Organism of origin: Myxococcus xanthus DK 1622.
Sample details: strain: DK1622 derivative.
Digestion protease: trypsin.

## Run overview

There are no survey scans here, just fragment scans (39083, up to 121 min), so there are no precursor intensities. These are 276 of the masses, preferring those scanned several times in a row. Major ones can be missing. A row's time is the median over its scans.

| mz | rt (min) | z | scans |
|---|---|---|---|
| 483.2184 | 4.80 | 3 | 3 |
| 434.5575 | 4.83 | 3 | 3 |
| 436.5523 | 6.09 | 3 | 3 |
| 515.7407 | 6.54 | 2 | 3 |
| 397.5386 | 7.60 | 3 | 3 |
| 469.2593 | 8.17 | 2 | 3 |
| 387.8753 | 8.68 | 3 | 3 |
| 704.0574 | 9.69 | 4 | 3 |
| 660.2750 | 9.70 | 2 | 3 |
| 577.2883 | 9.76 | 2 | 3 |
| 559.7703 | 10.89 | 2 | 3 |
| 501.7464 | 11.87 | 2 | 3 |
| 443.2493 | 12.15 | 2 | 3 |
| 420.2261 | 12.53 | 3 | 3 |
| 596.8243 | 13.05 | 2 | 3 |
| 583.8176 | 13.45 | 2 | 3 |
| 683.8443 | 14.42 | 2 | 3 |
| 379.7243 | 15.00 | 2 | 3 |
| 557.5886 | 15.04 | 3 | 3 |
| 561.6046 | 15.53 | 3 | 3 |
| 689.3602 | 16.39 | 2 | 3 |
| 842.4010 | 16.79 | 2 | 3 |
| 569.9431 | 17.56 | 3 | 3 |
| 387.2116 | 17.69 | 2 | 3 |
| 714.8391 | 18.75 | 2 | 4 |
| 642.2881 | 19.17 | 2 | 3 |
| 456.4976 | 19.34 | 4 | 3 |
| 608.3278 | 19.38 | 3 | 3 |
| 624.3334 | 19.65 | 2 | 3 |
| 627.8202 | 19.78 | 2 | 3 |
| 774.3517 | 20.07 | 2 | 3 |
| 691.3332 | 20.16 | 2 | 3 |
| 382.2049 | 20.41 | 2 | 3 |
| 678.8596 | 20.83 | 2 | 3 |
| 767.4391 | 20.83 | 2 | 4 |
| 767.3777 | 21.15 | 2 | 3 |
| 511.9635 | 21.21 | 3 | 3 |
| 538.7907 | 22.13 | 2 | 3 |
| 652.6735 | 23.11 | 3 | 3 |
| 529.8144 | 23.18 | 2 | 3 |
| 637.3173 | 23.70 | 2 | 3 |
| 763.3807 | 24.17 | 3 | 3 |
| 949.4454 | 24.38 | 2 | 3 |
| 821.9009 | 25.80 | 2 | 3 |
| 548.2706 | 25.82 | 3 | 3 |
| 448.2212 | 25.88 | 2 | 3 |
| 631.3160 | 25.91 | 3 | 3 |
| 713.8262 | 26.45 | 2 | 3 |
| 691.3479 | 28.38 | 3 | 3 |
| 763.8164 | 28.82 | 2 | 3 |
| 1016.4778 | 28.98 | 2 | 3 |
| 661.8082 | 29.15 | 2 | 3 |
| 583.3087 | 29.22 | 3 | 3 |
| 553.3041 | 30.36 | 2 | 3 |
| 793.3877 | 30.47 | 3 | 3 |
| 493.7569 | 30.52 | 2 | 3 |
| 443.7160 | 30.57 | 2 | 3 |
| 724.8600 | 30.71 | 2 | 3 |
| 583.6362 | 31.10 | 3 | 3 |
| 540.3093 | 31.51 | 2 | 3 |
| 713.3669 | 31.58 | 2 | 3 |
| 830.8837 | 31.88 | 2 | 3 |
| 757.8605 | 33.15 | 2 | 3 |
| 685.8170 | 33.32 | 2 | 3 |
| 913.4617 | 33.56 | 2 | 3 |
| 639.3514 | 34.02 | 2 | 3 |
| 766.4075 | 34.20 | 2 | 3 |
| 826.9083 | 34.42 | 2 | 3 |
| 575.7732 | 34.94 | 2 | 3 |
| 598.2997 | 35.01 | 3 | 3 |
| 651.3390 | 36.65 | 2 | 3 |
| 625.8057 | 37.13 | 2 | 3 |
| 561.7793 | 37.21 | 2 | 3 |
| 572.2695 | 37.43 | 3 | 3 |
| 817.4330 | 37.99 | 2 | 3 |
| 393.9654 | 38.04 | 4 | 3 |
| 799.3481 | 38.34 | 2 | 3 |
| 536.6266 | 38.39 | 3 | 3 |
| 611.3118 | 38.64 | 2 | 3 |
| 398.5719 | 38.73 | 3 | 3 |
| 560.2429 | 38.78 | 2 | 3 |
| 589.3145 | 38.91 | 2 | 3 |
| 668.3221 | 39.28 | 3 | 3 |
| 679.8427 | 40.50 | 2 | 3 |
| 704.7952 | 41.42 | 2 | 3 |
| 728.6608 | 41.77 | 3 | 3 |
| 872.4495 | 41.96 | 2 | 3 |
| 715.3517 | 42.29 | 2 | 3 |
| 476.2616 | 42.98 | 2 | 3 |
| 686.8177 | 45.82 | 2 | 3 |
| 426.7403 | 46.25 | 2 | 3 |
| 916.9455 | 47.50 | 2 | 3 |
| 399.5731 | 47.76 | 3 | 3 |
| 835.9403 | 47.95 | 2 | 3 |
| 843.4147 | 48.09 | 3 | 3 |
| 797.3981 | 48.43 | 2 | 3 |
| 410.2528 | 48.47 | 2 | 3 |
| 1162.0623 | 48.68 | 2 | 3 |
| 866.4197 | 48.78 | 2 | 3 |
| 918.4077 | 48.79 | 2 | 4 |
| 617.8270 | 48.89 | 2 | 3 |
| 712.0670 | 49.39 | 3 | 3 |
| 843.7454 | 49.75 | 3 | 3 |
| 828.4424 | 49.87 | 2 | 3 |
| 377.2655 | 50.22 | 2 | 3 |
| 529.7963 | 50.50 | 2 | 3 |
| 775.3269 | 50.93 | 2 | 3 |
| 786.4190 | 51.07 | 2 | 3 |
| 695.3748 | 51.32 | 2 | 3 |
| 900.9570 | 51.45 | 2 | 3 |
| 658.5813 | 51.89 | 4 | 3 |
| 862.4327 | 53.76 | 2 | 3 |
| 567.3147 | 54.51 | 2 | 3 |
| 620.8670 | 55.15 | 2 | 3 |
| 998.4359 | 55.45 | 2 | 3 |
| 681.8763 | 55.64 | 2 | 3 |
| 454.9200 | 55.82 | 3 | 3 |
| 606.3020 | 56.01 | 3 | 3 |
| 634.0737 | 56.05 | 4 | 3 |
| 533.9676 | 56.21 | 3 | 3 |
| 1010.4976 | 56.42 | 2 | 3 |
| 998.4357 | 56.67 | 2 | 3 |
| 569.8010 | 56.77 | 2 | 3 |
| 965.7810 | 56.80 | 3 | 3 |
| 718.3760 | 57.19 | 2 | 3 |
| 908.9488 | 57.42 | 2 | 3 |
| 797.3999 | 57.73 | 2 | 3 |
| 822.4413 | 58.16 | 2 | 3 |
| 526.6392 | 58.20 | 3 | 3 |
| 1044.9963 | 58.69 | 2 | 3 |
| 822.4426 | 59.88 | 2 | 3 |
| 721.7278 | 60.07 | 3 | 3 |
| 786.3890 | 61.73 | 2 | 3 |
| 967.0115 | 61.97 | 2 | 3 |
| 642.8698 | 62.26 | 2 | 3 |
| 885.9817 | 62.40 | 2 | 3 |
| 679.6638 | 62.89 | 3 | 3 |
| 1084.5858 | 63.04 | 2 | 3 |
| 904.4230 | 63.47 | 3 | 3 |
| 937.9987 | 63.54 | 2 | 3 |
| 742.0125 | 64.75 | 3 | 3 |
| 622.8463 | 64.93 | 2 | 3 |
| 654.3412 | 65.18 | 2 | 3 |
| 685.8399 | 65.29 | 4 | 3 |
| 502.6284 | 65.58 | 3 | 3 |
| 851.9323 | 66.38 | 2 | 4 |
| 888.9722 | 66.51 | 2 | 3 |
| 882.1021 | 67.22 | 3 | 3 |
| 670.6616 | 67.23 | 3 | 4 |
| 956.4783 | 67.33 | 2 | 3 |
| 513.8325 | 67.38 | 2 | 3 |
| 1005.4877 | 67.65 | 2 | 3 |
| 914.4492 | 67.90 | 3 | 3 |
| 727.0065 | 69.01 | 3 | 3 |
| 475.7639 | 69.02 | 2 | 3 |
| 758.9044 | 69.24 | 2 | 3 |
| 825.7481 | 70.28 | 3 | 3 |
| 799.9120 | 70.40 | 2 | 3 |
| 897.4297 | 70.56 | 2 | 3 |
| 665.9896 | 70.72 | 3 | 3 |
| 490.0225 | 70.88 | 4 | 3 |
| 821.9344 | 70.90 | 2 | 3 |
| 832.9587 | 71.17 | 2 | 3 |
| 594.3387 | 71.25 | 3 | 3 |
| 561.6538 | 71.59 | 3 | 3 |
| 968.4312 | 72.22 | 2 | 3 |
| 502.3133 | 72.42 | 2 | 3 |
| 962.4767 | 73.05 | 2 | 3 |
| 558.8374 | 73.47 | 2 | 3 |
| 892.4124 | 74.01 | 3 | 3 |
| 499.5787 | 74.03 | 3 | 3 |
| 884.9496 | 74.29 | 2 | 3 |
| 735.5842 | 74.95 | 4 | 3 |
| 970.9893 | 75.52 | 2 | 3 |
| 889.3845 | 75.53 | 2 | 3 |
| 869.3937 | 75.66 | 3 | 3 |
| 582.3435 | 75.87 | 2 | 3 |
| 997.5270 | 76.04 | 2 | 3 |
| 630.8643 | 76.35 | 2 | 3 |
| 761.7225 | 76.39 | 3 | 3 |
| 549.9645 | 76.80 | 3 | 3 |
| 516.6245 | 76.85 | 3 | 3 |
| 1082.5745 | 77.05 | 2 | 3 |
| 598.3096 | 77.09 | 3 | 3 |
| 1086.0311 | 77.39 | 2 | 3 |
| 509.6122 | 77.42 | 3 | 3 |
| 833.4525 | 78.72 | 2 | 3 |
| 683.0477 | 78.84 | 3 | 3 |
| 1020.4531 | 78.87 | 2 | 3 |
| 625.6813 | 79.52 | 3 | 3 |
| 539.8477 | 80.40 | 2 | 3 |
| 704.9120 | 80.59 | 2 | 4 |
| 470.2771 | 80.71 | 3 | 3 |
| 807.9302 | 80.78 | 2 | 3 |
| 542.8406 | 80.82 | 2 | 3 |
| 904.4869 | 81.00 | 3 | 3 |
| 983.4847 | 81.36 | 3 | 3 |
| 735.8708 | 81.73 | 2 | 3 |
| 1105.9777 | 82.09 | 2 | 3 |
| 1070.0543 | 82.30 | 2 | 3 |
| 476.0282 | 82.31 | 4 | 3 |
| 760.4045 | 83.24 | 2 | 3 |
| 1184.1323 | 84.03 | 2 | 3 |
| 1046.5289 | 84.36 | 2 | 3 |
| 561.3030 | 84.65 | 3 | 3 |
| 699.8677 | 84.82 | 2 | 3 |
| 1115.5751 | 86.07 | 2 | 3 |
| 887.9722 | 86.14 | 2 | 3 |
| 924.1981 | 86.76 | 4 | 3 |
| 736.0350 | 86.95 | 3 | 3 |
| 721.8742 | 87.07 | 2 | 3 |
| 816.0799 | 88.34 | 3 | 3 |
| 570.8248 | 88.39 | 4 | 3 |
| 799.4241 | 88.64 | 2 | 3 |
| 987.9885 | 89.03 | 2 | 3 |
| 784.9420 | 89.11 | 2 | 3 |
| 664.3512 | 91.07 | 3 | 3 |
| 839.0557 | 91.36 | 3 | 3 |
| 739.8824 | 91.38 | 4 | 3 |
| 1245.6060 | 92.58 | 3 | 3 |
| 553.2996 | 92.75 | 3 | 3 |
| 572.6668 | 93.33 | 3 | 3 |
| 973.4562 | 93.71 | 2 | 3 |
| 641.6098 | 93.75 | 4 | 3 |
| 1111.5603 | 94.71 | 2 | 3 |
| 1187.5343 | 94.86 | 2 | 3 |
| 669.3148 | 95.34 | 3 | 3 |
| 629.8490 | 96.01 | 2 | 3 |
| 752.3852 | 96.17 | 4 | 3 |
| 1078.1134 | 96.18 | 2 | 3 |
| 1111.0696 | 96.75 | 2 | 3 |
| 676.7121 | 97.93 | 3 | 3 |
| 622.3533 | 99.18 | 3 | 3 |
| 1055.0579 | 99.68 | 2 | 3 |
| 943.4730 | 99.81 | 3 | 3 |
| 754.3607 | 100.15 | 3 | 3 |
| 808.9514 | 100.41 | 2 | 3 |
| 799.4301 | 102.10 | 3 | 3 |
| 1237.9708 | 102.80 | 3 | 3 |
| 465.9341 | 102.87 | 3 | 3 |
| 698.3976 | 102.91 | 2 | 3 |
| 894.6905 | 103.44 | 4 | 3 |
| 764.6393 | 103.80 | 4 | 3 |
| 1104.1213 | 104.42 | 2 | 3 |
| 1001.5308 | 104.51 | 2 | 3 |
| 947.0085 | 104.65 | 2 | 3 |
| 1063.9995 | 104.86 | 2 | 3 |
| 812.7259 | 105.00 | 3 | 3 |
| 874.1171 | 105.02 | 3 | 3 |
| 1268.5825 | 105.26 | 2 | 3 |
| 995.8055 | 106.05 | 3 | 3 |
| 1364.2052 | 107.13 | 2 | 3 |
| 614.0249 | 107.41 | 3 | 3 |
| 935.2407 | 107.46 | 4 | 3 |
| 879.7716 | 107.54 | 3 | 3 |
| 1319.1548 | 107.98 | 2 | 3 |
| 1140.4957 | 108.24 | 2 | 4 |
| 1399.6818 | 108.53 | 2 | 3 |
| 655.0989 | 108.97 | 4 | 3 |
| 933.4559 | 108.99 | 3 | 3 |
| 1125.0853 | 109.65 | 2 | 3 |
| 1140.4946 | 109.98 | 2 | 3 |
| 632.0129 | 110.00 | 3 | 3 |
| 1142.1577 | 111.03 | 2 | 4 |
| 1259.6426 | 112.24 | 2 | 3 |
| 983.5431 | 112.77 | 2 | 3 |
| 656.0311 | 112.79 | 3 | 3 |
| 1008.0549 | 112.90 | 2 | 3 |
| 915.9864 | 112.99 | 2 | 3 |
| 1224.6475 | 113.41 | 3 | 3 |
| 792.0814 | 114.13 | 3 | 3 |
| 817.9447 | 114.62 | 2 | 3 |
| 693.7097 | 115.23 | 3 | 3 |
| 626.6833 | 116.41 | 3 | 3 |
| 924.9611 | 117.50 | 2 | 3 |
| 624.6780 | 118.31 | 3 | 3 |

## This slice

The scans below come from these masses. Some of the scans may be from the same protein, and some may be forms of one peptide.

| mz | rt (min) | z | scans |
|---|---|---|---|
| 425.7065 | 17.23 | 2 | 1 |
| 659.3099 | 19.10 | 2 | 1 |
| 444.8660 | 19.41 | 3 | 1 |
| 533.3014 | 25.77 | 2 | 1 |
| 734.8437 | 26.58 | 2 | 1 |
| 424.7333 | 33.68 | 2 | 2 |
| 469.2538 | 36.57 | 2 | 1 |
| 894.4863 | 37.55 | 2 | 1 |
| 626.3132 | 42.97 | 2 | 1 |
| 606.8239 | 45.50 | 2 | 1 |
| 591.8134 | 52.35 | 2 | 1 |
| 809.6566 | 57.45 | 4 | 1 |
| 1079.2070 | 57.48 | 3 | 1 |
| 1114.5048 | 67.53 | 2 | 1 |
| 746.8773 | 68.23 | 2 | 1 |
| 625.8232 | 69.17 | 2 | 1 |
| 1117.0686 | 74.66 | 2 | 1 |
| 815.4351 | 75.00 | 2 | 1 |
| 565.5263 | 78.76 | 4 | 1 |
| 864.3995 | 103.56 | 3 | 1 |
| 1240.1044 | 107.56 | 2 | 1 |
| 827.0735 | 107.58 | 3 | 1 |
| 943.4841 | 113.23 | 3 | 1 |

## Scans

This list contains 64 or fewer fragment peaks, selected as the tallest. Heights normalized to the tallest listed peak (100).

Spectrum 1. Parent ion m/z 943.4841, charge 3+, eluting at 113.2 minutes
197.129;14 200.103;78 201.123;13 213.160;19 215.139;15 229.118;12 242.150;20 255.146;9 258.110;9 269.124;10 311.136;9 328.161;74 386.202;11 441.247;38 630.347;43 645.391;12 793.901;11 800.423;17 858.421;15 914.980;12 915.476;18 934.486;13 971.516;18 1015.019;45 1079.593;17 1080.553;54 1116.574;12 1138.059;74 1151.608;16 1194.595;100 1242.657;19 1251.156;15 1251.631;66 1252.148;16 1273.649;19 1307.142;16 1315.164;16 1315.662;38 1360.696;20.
Rank 1: AQQLIDMSLLELC[Carbamidomethyl]IREDLNETAPR - 90%
Protein: Glutamine--tRNA ligase (glnS, Q1D9U0)
Assignments:
y(7) 800.423
y(13)++ 793.901
y(14)++ 858.421
y(15)++ 914.980
y(16)++ 971.516
y(18)++ 1080.553
y(19)++ 1138.059
y(20)++ 1194.595
y(21)++ 1251.156
y(22)++ 1315.164
b(2) 200.103
b(3) 328.161
b(4) 441.247
b(11) 1242.657
b(17)++ 1015.019
y(2)-NH3 255.146
b(3)-NH3 311.136
internal SL 201.123
internal ID 229.118
internal QL 242.150
y(15)++ iso1 915.476
y(22)++ iso1 1315.662

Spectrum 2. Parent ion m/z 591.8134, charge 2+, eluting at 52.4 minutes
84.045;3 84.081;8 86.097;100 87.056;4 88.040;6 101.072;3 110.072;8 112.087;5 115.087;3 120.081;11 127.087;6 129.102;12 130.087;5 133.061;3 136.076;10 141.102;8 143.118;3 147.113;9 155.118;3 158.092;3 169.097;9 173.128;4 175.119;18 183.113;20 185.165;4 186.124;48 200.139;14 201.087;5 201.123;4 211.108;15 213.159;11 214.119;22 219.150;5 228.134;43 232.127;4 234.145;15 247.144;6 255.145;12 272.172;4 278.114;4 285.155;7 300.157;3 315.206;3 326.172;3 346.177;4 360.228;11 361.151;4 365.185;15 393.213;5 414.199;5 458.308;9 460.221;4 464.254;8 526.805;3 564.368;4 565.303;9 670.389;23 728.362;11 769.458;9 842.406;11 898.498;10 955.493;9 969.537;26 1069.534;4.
Rank 1: LNLNYTVMSK - 99%
Protein: Glutamine--tRNA ligase (glnS, Q1D9U0)
Assignments:
y(1) 147.113
y(2) 234.145
y(3) 365.185
y(4) 464.254
y(5) 565.303
y(6) 728.362
y(7) 842.406
y(8) 955.493
y(9) 1069.534
b(2) 228.134
y(1)-H2O 129.102
y(1)-NH3 130.087
b(2)-NH3 211.108
a(2) 200.139
internal TV-CO 173.128
internal TV-H2O 183.113
internal TV 201.123
internal NY 278.114
immonium K-NH3 84.081
immonium L/I 86.097
immonium N 87.056
immonium Y 136.076

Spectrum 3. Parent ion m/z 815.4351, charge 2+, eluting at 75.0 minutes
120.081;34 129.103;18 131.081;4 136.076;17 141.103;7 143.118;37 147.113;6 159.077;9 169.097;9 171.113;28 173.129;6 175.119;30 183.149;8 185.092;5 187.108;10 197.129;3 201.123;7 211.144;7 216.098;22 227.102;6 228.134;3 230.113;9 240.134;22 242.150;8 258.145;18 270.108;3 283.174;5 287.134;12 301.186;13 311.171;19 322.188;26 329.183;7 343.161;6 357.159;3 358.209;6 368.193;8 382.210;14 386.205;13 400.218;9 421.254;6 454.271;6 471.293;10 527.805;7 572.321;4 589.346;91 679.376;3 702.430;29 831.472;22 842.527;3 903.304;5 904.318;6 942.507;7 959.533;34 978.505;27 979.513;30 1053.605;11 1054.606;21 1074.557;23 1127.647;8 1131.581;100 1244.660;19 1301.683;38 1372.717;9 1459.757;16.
Rank 1: AVSAGLGDQELPAVFR - 99%
Protein: NADP oxidoreductase, coenzyme F420-dependent (MXAN_2154, Q1DAE6)
Assignments:
y(1) 175.119
y(2) 322.188
y(3) 421.254
y(5) 589.346
y(6) 702.430
y(7) 831.472
y(8) 959.533
y(9) 1074.557
y(10) 1131.581
y(11) 1244.660
y(12) 1301.683
y(13) 1372.717
y(14) 1459.757
b(2) 171.113
b(3) 258.145
b(4) 329.183
b(5) 386.205
y(5)-NH3 572.321
y(8)-NH3 942.507
b(3)-H2O 240.134
b(4)-H2O 311.171
b(5)-H2O 368.193
a(2) 143.118
a(4) 301.186
a(5) 358.209
internal SA-CO 131.081
internal PA-CO 141.103
internal SA 159.077
internal PA 169.097
internal LP-CO 183.149
internal VS 187.108
internal LP 211.144
internal SAG 216.098
internal GLG 228.134
internal AGL 242.150
internal GLGD 343.161
immonium F 120.081

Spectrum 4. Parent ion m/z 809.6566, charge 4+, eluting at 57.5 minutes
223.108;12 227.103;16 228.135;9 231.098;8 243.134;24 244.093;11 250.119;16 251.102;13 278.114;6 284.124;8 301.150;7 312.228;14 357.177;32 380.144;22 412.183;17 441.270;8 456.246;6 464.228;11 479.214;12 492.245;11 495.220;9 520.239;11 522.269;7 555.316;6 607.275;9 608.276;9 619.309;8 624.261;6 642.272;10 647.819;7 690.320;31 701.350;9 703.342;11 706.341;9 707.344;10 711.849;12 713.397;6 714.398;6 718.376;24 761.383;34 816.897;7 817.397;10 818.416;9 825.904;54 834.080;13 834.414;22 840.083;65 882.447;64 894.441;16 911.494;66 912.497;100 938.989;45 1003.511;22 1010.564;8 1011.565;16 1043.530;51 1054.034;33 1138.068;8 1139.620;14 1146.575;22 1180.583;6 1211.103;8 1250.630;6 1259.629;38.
Rank 1: VVLENYPEGQTELLEVQNHPQKPEMGTR - 99%
Protein: Glutamine--tRNA ligase (glnS, Q1D9U0)
Assignments:
y(4) 464.228
y(6) 690.320
y(7) 818.416
y(9) 1043.530
y(9)++ 522.269
y(10) 1180.583
y(11)++ 647.819
y(12)++ 711.849
y(13)++ 761.383
y(14)++ 825.904
y(15)++ 882.447
y(16)++ 938.989
y(17)++ 1003.511
y(18)++ 1054.034
y(20)++ 1146.575
y(21)++ 1211.103
y(22)++ 1259.629
y(22)+++ 840.083
y(23)+++ 894.441
b(3) 312.228
b(4) 441.270
b(5) 555.316
b(6) 718.376
y(12)-NH3++ 703.342
y(14)-H2O++ 816.897
y(14)-NH3++ 817.397
y(20)-NH3++ 1138.068
b(6)-NH3 701.350
internal PE 227.103
internal VQ 228.135
internal TE 231.098
internal LE 243.134
internal EN 244.093
internal NY-CO 250.119
internal NY 278.114
internal PEG 284.124
internal LEN 357.177
internal PEGQ 412.183
internal VLEN 456.246
internal LENY 520.239
internal PEGQTE 642.272

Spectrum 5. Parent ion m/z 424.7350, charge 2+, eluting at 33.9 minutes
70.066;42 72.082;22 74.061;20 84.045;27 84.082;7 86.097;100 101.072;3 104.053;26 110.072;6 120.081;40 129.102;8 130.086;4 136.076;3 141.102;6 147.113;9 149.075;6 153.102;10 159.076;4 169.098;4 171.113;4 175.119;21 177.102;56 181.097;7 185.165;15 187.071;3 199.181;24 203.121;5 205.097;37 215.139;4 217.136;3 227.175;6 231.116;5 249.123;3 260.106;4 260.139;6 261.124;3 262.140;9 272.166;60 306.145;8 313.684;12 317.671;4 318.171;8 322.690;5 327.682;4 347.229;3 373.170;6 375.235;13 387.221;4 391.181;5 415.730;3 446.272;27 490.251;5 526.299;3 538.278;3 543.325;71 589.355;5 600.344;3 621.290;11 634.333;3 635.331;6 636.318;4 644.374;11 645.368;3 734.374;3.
Rank 1: GFTPASIR - 99%
Protein: Glutamine--tRNA ligase (glnS, Q1D9U0)
Assignments:
y(1) 175.119
y(3) 375.235
y(4) 446.272
y(5) 543.325
y(5)++ 272.166
y(6) 644.374
y(6)++ 322.690
b(2) 205.097
b(3) 306.145
y(5)-NH3 526.299
y(6)-H2O++ 313.684
y(7)-H2O++ 387.221
a(2) 177.102
precursor-H2O++ 415.730
internal PA-CO 141.102
internal AS 159.076
internal PA 169.098
internal FT 249.123
immonium P 70.066
immonium T 74.061
immonium L/I 86.097
immonium F 120.081

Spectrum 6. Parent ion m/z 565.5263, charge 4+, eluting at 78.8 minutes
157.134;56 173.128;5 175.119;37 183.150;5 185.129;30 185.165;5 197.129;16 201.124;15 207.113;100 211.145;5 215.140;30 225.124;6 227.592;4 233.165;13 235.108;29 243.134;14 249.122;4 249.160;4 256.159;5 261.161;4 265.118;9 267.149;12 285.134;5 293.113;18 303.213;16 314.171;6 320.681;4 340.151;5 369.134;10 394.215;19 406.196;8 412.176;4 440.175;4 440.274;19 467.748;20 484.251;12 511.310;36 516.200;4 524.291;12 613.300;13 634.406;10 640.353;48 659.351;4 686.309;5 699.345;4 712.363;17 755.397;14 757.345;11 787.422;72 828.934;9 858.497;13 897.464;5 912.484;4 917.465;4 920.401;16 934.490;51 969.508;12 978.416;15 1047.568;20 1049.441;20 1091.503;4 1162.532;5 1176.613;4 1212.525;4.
Rank 1: YAAC[Carbamidomethyl]HFGLYELFFEAHKR - 99%
Protein: Tetratricopeptide repeat protein (MXAN_2465, Q1D9I8)
Assignments:
y(1) 175.119
y(2) 303.213
y(3) 440.274
y(4) 511.310
y(4)++ 256.159
y(5) 640.353
y(5)++ 320.681
y(6) 787.422
y(6)++ 394.215
y(7) 934.490
y(7)++ 467.748
y(8) 1047.568
y(8)++ 524.291
y(9) 1176.613
y(12)++ 755.397
y(13)++ 828.934
y(14)++ 897.464
y(17)+++ 699.345
b(2) 235.108
b(8) 920.401
b(10) 1212.525
y(7)-NH3 917.465
b(5)-H2O++ 293.113
a(2) 207.113
internal EL-CO 215.140
internal EL-H2O 225.124
internal LF-CO 233.165
internal EL 243.134
internal LF 261.161
internal HF 285.134
internal AC[Carbamidomethyl]H 369.134
internal LYE 406.196
internal AC[Carbamidomethyl]HF 516.200
Probable second peptide in the scan: ALELDPGRPLLLGTVVEHAEK (4+), giving b(2) 185.129, b(3) 314.171, y(4) 484.251, y(6) 712.363, y(8) 912.484, y(9) 969.508

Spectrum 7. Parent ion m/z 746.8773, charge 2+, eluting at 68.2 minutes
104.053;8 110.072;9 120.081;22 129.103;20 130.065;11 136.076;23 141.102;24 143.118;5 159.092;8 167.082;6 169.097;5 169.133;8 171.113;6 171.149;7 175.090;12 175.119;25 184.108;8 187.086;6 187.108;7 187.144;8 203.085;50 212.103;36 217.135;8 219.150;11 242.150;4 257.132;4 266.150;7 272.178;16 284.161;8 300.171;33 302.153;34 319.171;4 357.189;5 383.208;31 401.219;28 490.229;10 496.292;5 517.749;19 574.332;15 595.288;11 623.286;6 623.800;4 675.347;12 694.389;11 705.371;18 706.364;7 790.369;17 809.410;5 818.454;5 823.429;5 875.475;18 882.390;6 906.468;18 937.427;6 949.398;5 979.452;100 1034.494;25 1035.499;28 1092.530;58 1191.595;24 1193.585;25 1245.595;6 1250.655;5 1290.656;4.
Rank 1: MAVVGC[Carbamidomethyl]GLMGSALAR - 99%
Protein: NADP oxidoreductase, coenzyme F420-dependent (MXAN_2154, Q1DAE6)
Assignments:
y(1) 175.119
y(6) 574.332
y(7) 705.371
y(8) 818.454
y(9) 875.475
y(10) 1035.499
y(11) 1092.530
y(12) 1191.595
y(13) 1290.656
b(2) 203.085
b(3) 302.153
b(4) 401.219
b(4)-H2O 383.208
a(2) 175.090
immonium M 104.053

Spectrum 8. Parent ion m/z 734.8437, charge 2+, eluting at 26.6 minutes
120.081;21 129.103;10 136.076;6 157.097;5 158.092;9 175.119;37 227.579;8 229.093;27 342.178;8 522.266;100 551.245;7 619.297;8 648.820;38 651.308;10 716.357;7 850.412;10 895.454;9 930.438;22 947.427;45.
Rank 1: GDFTTPGRN[Deamidated]SPYR - 85%
Protein: Glutamine--tRNA ligase (glnS, Q1D9U0)
Assignments:
y(1) 175.119
y(4) 522.266
y(7) 850.412
y(11)++ 648.820
b(9) 947.427
y(1)-NH3 158.092
y(8)-NH3 930.438
immonium F 120.081
immonium Y 136.076

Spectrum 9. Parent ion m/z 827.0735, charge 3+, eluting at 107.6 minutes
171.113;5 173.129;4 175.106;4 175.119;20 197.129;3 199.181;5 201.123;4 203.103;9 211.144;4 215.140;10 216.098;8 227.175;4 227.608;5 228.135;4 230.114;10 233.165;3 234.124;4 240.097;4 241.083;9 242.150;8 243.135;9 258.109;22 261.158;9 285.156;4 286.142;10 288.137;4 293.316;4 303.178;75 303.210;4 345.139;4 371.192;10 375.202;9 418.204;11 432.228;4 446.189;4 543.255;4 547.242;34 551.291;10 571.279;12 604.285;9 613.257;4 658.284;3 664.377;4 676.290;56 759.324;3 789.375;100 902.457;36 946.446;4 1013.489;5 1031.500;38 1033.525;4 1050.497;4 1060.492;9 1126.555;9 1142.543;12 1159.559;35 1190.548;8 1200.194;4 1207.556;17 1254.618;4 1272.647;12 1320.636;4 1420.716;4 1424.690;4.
Rank 1: TTTNETQGLNFLQEIIEEDQR - 99%
Protein: Glutamine--tRNA ligase (glnS, Q1D9U0)
Assignments:
y(1) 175.119
y(2) 303.178
y(3) 418.204
y(5) 676.290
y(6) 789.375
y(7) 902.457
y(8) 1031.500
y(9) 1159.559
y(10) 1272.647
b(2) 203.103
b(5) 547.242
b(9) 946.446
b(10) 1060.492
b(11) 1207.556
b(12) 1320.636
y(5)-H2O 658.284
y(8)-H2O 1013.489
y(9)-NH3 1142.543
y(9)-H2O++ 571.279
b(3)-H2O 286.142
b(7)-NH3 759.324
a(2) 175.106
internal GL 171.113
internal II-CO 199.181
internal EI-CO 215.140
internal TN 216.098
internal II 227.175
internal LN 228.135
internal TQ 230.114
internal FL-CO 233.165
internal QE-H2O 240.097
internal LQ 242.150
internal EI 243.135
internal QE 258.109
internal FL 261.158
internal GLN 285.156
internal TNE 345.139
internal LQE 371.192
internal LNF 375.202
internal GLNF 432.228
internal TTNE 446.189

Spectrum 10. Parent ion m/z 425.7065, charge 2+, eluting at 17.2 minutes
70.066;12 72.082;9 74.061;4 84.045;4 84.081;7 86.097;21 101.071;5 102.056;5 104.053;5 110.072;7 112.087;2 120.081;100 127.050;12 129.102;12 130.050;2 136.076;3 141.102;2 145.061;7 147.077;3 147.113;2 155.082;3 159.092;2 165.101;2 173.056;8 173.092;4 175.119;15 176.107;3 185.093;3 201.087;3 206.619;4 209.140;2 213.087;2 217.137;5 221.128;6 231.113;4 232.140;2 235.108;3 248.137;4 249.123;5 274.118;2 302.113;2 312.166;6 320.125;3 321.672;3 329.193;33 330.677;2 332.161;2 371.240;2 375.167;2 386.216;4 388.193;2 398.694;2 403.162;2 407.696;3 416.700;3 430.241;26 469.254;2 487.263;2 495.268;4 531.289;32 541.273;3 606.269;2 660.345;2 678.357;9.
Rank 1: GDFTTPGR - 99%
Protein: Glutamine--tRNA ligase (glnS, Q1D9U0)
Assignments:
y(1) 175.119
y(2) 232.140
y(3) 329.193
y(4) 430.241
y(5) 531.289
y(6) 678.357
b(2) 173.056
b(3) 320.125
y(3)-NH3 312.166
y(4)-H2O++ 206.619
y(6)-H2O 660.345
y(6)-H2O++ 330.677
y(7)-H2O++ 388.193
b(3)-H2O 302.113
b(4)-H2O 403.162
a(2) 145.061
precursor-H2O++ 416.700
internal PG 155.082
internal FT-CO 221.128
internal FT-H2O 231.113
internal FT 249.123
immonium P 70.066
immonium T 74.061
immonium R-NH3 112.087
immonium F 120.081

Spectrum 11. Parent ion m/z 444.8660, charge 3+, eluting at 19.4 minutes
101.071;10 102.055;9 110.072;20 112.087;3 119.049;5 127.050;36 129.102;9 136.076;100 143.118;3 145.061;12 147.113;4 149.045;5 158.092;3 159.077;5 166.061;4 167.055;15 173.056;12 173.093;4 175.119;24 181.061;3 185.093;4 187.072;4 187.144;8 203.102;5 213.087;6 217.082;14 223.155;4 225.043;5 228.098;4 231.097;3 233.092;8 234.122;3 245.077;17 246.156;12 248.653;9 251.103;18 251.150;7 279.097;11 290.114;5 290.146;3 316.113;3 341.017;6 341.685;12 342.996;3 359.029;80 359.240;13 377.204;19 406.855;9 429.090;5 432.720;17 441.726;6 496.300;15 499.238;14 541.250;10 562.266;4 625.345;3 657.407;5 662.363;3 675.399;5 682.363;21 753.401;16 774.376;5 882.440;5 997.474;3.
Rank 1: GDYDEAGEHLAR - 99%
Protein: Tetratricopeptide repeat protein (MXAN_2465, Q1D9I8)
Assignments:
y(1) 175.119
y(2) 246.156
y(3) 359.240
y(4) 496.300
y(4)++ 248.653
y(5) 625.345
y(6) 682.363
y(6)++ 341.685
y(7) 753.401
y(7)++ 377.204
y(8) 882.440
y(8)++ 441.726
y(9) 997.474
y(9)++ 499.238
b(2) 173.056
y(1)-NH3 158.092
y(8)-H2O++ 432.720
a(2) 145.061
internal GE-CO 159.077
internal GE 187.072
internal DE-CO 217.082
internal HL-CO 223.155
internal DE 245.077
internal DY-CO 251.103
internal HL 251.150
internal DY 279.097
internal DEA 316.113
immonium E 102.055
immonium H 110.072
immonium R-NH3 112.087
immonium Y 136.076

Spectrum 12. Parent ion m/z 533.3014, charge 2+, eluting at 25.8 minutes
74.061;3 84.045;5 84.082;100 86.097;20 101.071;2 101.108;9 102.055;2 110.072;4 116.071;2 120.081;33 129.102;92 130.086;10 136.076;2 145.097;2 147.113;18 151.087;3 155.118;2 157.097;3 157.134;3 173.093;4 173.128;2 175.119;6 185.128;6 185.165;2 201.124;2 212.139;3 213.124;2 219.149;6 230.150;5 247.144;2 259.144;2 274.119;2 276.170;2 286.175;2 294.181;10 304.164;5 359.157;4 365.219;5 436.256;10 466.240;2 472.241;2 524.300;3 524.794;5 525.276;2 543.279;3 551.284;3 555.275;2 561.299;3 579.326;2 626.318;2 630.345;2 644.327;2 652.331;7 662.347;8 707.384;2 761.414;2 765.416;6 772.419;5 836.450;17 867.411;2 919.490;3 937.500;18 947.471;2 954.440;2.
Rank 1: KTALTDAAFK - 99%
Protein: Tetratricopeptide repeat protein (MXAN_2465, Q1D9I8)
Assignments:
y(1) 147.113
y(2) 294.181
y(3) 365.219
y(4) 436.256
y(5) 551.284
y(6) 652.331
y(7) 765.416
y(8) 836.450
y(9) 937.500
b(2) 230.150
b(6) 630.345
b(8) 772.419
b(9) 919.490
y(1)-H2O 129.102
y(1)-NH3 130.086
y(2)-H2O 276.170
b(2)-H2O 212.139
b(2)-NH3 213.124
a(1) 101.108
precursor-H2O++ 524.300
internal TAL 286.175
internal TDAA 359.157
immonium T 74.061
immonium K-NH3 84.082
immonium L/I 86.097
immonium F 120.081

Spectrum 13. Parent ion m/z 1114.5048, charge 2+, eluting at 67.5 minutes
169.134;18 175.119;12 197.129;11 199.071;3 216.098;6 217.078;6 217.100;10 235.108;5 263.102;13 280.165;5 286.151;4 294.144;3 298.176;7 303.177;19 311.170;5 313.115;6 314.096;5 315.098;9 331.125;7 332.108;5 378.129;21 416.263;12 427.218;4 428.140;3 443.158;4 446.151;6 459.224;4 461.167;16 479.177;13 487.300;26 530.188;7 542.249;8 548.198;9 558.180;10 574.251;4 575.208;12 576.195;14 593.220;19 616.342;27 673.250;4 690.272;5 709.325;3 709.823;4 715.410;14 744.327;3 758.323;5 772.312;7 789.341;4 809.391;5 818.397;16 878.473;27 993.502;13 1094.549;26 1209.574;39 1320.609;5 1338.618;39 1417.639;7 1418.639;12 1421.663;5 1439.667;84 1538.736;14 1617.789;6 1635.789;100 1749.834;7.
Rank 1: FDDTNPVTEDTDYVEAIQR - 99%
Protein: Glutamine--tRNA ligase (glnS, Q1D9U0)
Assignments:
y(1) 175.119
y(2) 303.177
y(3) 416.263
y(4) 487.300
y(5) 616.342
y(6) 715.410
y(7) 878.473
y(8) 993.502
y(9) 1094.549
y(10) 1209.574
y(11) 1338.618
y(12) 1439.667
y(13) 1538.736
y(14) 1635.789
y(14)++ 818.397
y(15) 1749.834
b(2) 263.102
b(3) 378.129
b(4) 479.177
b(5) 593.220
b(6) 690.272
b(7) 789.341
y(2)-NH3 286.151
y(11)-H2O 1320.609
y(12)-H2O 1421.663
y(14)-H2O 1617.789
y(14)-H2O++ 809.391
b(4)-H2O 461.167
b(5)-H2O 575.208
b(5)-NH3 576.195
b(6)-NH3 673.250
b(7)-NH3 772.312
a(2) 235.108
internal PV-CO 169.134
internal PV 197.129
internal TN 216.098
internal PVT-H2O 280.165
internal PVT 298.176
internal NPV 311.170
internal DTN-H2O 313.115
internal DDT-H2O 314.096
internal DTN 331.125
internal DDT 332.108
internal PVTE 427.218
internal DDTN 446.151
internal PVTED 542.249

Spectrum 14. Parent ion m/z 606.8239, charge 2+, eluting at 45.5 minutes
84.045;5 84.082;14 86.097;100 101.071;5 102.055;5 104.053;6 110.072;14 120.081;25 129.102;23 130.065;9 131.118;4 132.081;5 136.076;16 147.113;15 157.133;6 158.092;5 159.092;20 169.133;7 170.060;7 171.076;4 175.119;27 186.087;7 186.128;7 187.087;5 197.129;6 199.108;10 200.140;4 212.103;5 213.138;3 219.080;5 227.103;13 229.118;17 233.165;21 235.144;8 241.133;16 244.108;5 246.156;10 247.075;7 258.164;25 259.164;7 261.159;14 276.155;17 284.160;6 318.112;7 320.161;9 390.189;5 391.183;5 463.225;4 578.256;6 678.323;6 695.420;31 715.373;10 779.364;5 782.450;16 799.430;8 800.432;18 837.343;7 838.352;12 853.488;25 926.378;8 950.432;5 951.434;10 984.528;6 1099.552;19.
Rank 1: IDMASPNPVLR - 99%
Protein: Glutamine--tRNA ligase (glnS, Q1D9U0)
Assignments:
y(1) 175.119
y(6) 695.420
y(7) 782.450
y(8) 853.488
y(9) 984.528
y(10) 1099.552
b(2) 229.118
y(1)-NH3 158.092
internal DMA 318.112
immonium L/I 86.097
immonium M 104.053

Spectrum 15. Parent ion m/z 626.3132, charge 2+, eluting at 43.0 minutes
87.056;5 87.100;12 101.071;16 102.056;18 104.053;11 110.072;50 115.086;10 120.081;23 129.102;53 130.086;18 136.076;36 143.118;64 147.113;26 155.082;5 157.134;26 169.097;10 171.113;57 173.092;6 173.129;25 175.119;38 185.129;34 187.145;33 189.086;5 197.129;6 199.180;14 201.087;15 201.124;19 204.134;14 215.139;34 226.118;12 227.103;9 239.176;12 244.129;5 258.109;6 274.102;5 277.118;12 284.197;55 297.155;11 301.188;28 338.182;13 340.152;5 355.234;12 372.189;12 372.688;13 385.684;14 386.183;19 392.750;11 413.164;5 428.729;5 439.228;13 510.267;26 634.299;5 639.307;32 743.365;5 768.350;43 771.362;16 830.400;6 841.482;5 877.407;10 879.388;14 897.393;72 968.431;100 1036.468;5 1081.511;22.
Rank 1: GLLAEEEATYR - 99%
Protein: Tetratricopeptide repeat protein (MXAN_2465, Q1D9I8)
Assignments:
y(1) 175.119
y(2) 338.182
y(3) 439.228
y(4) 510.267
y(5) 639.307
y(6) 768.350
y(7) 897.393
y(8) 968.431
y(9) 1081.511
b(2) 171.113
b(3) 284.197
b(4) 355.234
y(7)-H2O 879.388
a(2) 143.118
internal AT-H2O 155.082
internal LA-CO 157.134
internal AT 173.092
internal LA 185.129
internal AE 201.087
immonium E 102.056
immonium Y 136.076

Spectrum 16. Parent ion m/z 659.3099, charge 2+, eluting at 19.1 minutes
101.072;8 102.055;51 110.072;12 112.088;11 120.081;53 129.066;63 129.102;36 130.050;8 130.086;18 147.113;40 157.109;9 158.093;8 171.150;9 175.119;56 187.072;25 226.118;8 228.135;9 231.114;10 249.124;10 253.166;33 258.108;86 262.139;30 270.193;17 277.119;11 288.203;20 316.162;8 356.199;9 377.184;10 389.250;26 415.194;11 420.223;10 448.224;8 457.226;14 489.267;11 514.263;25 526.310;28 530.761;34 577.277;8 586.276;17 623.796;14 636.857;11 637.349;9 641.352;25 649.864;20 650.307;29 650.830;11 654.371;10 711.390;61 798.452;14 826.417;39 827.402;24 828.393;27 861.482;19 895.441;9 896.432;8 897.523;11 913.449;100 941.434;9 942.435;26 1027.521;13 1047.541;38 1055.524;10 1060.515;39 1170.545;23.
Rank 1: AGEFSDGQHTLR - 90%
Protein: Glutamine--tRNA ligase (glnS, Q1D9U0)
Assignments:
y(1) 175.119
y(2) 288.203
y(3) 389.250
y(4) 526.310
y(5) 654.371
y(6) 711.390
y(6)++ 356.199
y(7) 826.417
y(8) 913.449
y(8)++ 457.226
y(9) 1060.515
y(9)++ 530.761
y(11)++ 623.796
b(2) 129.066
b(3) 258.108
y(1)-H2O 157.109
y(1)-NH3 158.093
y(2)-H2O 270.193
y(8)-H2O 895.441
y(8)-H2O++ 448.224
y(10)-H2O++ 586.276
a(2) 101.072
precursor-H2O++ 650.307
internal GE 187.072
internal EF-CO 249.124
internal EF 277.119
immonium E 102.055
immonium H 110.072
immonium R-NH3 112.088
immonium F 120.081
Probable second peptide in the scan: REEVPTDNLDK (2+), giving y(1) 147.113, y(2) 262.139, b(3) 415.194, y(4) 489.267, b(4) 514.263, b(8) 941.434

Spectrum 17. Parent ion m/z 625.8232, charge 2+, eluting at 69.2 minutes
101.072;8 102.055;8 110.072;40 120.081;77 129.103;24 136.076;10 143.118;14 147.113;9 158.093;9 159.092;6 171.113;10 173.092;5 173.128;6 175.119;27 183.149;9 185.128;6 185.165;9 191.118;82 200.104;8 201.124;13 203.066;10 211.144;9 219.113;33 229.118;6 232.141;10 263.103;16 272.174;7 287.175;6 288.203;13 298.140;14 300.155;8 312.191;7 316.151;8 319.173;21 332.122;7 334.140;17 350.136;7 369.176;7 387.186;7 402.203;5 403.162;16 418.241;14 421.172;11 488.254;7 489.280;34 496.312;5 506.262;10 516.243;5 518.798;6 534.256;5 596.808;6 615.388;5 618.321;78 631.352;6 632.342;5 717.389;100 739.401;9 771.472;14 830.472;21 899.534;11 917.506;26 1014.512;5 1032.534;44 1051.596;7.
Rank 1: AFDSLVEAVSGR - 99%
Protein: NADP oxidoreductase, coenzyme F420-dependent (MXAN_2154, Q1DAE6)
Assignments:
y(1) 175.119
y(2) 232.141
y(3) 319.173
y(4) 418.241
y(5) 489.280
y(6) 618.321
y(7) 717.389
y(8) 830.472
y(9) 917.506
y(10) 1032.534
b(2) 219.113
b(3) 334.140
b(4) 421.172
b(5) 534.256
y(1)-NH3 158.093
b(4)-H2O 403.162
b(5)-H2O 516.243
a(2) 191.118
a(5) 506.262
internal AV-CO 143.118
internal AV 171.113
internal SL-CO 173.128
internal SL 201.124
internal DS 203.066
internal VE 229.118
internal FD 263.103
internal DSL-H2O 298.140
internal VEA 300.155
internal DSL 316.151
internal FDS-H2O 332.122
internal FDS 350.136
internal EAVS 387.186
immonium E 102.055
immonium F 120.081

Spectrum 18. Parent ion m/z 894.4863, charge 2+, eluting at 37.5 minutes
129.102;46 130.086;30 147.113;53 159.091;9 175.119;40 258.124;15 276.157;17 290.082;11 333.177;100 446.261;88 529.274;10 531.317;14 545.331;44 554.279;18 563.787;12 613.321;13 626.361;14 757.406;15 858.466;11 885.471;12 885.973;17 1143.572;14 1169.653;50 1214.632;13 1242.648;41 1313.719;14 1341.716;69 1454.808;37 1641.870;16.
Rank 1: no peptide assigned

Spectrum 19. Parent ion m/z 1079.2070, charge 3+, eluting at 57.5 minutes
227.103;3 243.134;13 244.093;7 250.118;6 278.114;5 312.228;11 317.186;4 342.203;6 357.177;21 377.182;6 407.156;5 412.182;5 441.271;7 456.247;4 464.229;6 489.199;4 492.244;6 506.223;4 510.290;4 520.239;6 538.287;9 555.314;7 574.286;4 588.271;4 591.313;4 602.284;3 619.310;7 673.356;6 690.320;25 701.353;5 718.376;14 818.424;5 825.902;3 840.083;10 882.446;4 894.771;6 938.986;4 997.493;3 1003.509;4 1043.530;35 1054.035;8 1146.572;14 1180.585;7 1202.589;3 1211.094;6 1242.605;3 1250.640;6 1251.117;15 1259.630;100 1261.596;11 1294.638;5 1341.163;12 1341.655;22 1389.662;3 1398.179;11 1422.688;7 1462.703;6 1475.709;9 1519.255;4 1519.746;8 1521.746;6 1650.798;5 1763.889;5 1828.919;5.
Same neutral mass as scan 4, in a different charge state and at about the same time. Shared peaks include scan 4's y(14)++, y(15)++, y(16)++, y(17)++, y(18)++, y(20)++, y(21)++ and y(22)++.
Rank 1: VVLENYPEGQTELLEVQNHPQKPEMGTR - 99%
Protein: Glutamine--tRNA ligase (glnS, Q1D9U0)
Assignments:
y(4) 464.229
y(6) 690.320
y(7) 818.424
y(9) 1043.530
y(10) 1180.585
y(11) 1294.638
y(12) 1422.688
y(13) 1521.746
y(14) 1650.798
y(14)++ 825.902
y(15) 1763.889
y(15)++ 882.446
y(16)++ 938.986
y(17)++ 1003.509
y(18)++ 1054.035
y(20)++ 1146.572
y(21)++ 1211.094
y(22)++ 1259.630
y(23)++ 1341.163
y(24)++ 1398.179
y(25)++ 1462.703
y(26)++ 1519.255
b(3) 312.228
b(4) 441.271
b(5) 555.314
b(6) 718.376
y(21)-NH3++ 1202.589
y(22)-NH3++ 1251.117
y(24)-NH3++ 1389.662
b(5)-NH3 538.287
b(6)-NH3 701.353
internal PE 227.103
internal LE 243.134
internal EN 244.093
internal NY-CO 250.118
internal NY 278.114
internal VLE 342.203
internal LEN 357.177
internal ENY 407.156
internal PEGQ 412.182
internal VLEN 456.247
internal LENY 520.239
y(23)++ iso1 1341.655
y(26)++ iso1 1519.746

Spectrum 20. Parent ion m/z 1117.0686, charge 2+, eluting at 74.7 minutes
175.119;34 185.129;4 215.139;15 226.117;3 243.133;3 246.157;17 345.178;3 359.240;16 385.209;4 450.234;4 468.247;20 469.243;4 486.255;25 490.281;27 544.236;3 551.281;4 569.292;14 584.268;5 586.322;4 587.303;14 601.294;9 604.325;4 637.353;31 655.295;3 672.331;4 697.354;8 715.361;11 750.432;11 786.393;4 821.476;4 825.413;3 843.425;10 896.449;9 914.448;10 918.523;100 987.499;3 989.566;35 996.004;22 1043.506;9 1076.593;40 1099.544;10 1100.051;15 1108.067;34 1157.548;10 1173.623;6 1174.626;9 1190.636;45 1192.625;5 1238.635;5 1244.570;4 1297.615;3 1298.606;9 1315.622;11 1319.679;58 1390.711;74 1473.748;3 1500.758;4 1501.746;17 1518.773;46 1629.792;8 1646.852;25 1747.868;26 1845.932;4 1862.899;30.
Rank 1: EIKDTQQAENSAPALFMLAR - 99%
Protein: Tetratricopeptide repeat protein (MXAN_2465, Q1D9I8)
Assignments:
y(1) 175.119
y(2) 246.157
y(3) 359.240
y(4) 490.281
y(5) 637.353
y(6) 750.432
y(7) 821.476
y(8) 918.523
y(9) 989.566
y(10) 1076.593
y(11) 1190.636
y(12) 1319.679
y(13) 1390.711
y(14) 1518.773
y(15) 1646.852
y(16) 1747.868
y(17) 1862.899
y(18)++ 996.004
b(2) 243.133
b(4) 486.255
b(5) 587.303
b(6) 715.361
b(7) 843.425
b(8) 914.448
b(9) 1043.506
b(10) 1157.548
b(11) 1244.570
b(12) 1315.622
y(11)-NH3 1173.623
y(14)-H2O 1500.758
y(14)-NH3 1501.746
y(15)-NH3 1629.792
y(18)-NH3++ 987.499
b(4)-H2O 468.247
b(5)-H2O 569.292
b(6)-H2O 697.354
b(7)-H2O 825.413
b(8)-H2O 896.449
b(12)-H2O 1297.615
a(2) 215.139
precursor-H2O++ 1108.067
internal AL 185.129
internal KDT 345.178

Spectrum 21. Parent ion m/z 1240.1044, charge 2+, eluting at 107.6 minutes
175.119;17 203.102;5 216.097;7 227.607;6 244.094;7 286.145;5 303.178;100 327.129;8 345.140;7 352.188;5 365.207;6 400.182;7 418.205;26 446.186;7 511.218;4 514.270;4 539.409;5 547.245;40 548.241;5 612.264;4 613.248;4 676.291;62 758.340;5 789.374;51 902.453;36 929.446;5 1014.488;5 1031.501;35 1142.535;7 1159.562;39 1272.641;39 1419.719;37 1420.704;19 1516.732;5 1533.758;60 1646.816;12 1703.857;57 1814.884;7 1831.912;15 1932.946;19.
The same neutral mass as scan 9, at another charge and at about the same time. Recurring here: scan 9's y(2), y(3), y(5), y(6), y(7), y(8), y(9) and y(10).
Rank 1: TTTNETQGLNFLQEIIEEDQR - 99%
Protein: Glutamine--tRNA ligase (glnS, Q1D9U0)
Assignments:
y(1) 175.119
y(2) 303.178
y(3) 418.205
y(5) 676.291
y(6) 789.374
y(7) 902.453
y(8) 1031.501
y(9) 1159.562
y(10) 1272.641
y(11) 1419.719
y(12) 1533.758
y(13) 1646.816
y(14) 1703.857
y(15) 1831.912
b(2) 203.102
b(17) 1932.946
y(8)-NH3 1014.488
y(9)-NH3 1142.535
y(12)-NH3 1516.732
y(15)-NH3 1814.884
b(3)-H2O 286.145
b(4)-H2O 400.182
b(7)-H2O 758.340
internal TN 216.097
internal NE 244.094
internal TNE-H2O 327.129
internal TNE 345.140
internal TTNE 446.186

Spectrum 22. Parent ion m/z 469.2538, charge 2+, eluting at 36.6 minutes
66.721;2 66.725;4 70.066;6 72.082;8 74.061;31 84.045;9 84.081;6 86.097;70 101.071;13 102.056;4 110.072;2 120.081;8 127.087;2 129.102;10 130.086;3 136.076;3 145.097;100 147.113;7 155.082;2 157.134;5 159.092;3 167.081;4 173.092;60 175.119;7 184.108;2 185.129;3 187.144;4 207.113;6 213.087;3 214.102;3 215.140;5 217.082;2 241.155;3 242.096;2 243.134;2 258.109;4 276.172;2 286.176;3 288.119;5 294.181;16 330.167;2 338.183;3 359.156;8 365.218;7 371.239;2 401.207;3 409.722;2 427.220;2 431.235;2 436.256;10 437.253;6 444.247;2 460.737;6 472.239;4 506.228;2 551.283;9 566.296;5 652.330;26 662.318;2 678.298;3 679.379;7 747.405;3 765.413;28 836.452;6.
Against scan 12, this peptide measures about 128.10 Da lighter. The peaks in common include that scan's y(1), y(2), y(3), y(4), y(5), y(6), y(7) and y(8).
Rank 1: TALTDAAFK - 99%
Protein: Tetratricopeptide repeat protein (MXAN_2465, Q1D9I8)
Assignments:
y(1) 147.113
y(2) 294.181
y(3) 365.218
y(4) 436.256
y(5) 551.283
y(6) 652.330
y(7) 765.413
y(8) 836.452
b(2) 173.092
b(3) 286.176
y(1)-H2O 129.102
y(1)-NH3 130.086
y(2)-H2O 276.172
y(7)-H2O 747.405
y(8)-H2O++ 409.722
b(2)-H2O 155.082
a(1) 74.061
a(2) 145.097
precursor-NH3++ 460.737
internal AL-CO 157.134
internal AL 185.129
internal LT-CO 187.144
internal LT 215.140
internal TD 217.082
internal DAA 258.109
internal TDA 288.119
internal LTD 330.167
internal TDAA 359.156
immonium K-NH3 84.081
immonium L/I 86.097
immonium F 120.081

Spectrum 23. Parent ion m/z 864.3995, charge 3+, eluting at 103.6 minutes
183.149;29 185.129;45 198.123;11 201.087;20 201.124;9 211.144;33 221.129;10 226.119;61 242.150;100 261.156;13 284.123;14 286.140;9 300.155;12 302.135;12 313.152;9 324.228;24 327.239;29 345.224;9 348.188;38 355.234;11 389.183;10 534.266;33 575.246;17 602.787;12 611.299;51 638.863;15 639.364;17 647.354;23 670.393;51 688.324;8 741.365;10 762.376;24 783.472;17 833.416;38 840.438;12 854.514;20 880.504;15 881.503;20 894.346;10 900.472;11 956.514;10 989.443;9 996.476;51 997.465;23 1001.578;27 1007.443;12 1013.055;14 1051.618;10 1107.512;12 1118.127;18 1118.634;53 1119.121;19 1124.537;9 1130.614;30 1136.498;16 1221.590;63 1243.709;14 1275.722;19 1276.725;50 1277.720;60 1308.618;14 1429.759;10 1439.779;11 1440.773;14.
Rank 1: AETFC[Carbamidomethyl]DLGLEFSPQYADLWSNK - 99%
Protein: Tetratricopeptide repeat protein (MXAN_2465, Q1D9I8)
Assignments:
y(2) 261.156
y(3) 348.188
y(4) 534.266
y(5) 647.354
y(6) 762.376
y(7) 833.416
y(8) 996.476
y(9) 1124.537
y(10) 1221.590
y(10)++ 611.299
y(11) 1308.618
b(2) 201.087
b(3) 302.135
b(9) 1007.443
b(10) 1136.498
y(9)-NH3 1107.512
y(10)-NH3++ 602.787
b(3)-H2O 284.123
b(9)-H2O 989.443
internal DLG 286.140
internal GLE 300.155
internal SPQ 313.152
internal PQY 389.183
internal PQYAD 575.246

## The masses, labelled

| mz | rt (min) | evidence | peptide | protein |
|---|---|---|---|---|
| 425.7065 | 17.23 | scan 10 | GDFTTPGR | glnS |
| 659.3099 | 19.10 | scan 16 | AGEFSDGQHTLR | glnS |
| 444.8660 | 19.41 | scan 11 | GDYDEAGEHLAR | Tetratricopeptide repeat protein (Q1D9I8) |
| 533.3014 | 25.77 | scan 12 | KTALTDAAFK | Tetratricopeptide repeat protein (Q1D9I8) |
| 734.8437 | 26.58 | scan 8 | GDFTTPGRN[Deamidated]SPYR | glnS |
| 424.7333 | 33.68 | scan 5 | GFTPASIR | glnS |
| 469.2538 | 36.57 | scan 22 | TALTDAAFK | Tetratricopeptide repeat protein (Q1D9I8) |
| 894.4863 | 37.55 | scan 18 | not assigned | - |
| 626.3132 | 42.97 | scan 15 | GLLAEEEATYR | Tetratricopeptide repeat protein (Q1D9I8) |
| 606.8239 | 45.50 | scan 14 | IDMASPNPVLR | glnS |
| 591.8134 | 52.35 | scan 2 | LNLNYTVMSK | glnS |
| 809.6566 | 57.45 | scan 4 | VVLENYPEGQTELLEVQNHPQKPEMGTR | glnS |
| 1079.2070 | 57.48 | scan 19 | VVLENYPEGQTELLEVQNHPQKPEMGTR | glnS |
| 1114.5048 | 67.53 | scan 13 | FDDTNPVTEDTDYVEAIQR | glnS |
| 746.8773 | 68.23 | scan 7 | MAVVGC[Carbamidomethyl]GLMGSALAR | NADP oxidoreductase, coenzyme F420-dependent (Q1DAE6) |
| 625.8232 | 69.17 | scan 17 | AFDSLVEAVSGR | NADP oxidoreductase, coenzyme F420-dependent (Q1DAE6) |
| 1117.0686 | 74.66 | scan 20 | EIKDTQQAENSAPALFMLAR | Tetratricopeptide repeat protein (Q1D9I8) |
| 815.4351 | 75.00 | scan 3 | AVSAGLGDQELPAVFR | NADP oxidoreductase, coenzyme F420-dependent (Q1DAE6) |
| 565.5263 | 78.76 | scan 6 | YAAC[Carbamidomethyl]HFGLYELFFEAHKR | Tetratricopeptide repeat protein (Q1D9I8) |
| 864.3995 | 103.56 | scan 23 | AETFC[Carbamidomethyl]DLGLEFSPQYADLWSNK | Tetratricopeptide repeat protein (Q1D9I8) |
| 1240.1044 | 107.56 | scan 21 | TTTNETQGLNFLQEIIEEDQR | glnS |
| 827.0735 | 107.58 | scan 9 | TTTNETQGLNFLQEIIEEDQR | glnS |
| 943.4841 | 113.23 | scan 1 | AQQLIDMSLLELC[Carbamidomethyl]IREDLNETAPR | glnS |

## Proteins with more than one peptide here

- Scans 1, 2, 4, 5, 8, 9, 10, 13, 14, 16, 19 and 21: 10 peptides of Glutamine--tRNA ligase (glnS, Q1D9U0). These scans cover residues 2-22, 68-86, 137-149, 165-176, 179-189, 264-273, 303-310, 321-344 and 354-381 of its 562 residues.
- Scans 3, 7 and 17: 3 peptides of NADP oxidoreductase, coenzyme F420-dependent (MXAN_2154, Q1DAE6). These scans cover residues 11-25, 53-64 and 275-290 of its 295 residues.
- Scans 6, 11, 12, 15, 20, 22 and 23: 7 peptides of Tetratricopeptide repeat protein (MXAN_2465, Q1D9I8). These scans cover residues 9-30, 140-151, 206-235, 241-251 and 260-277 of its 312 residues.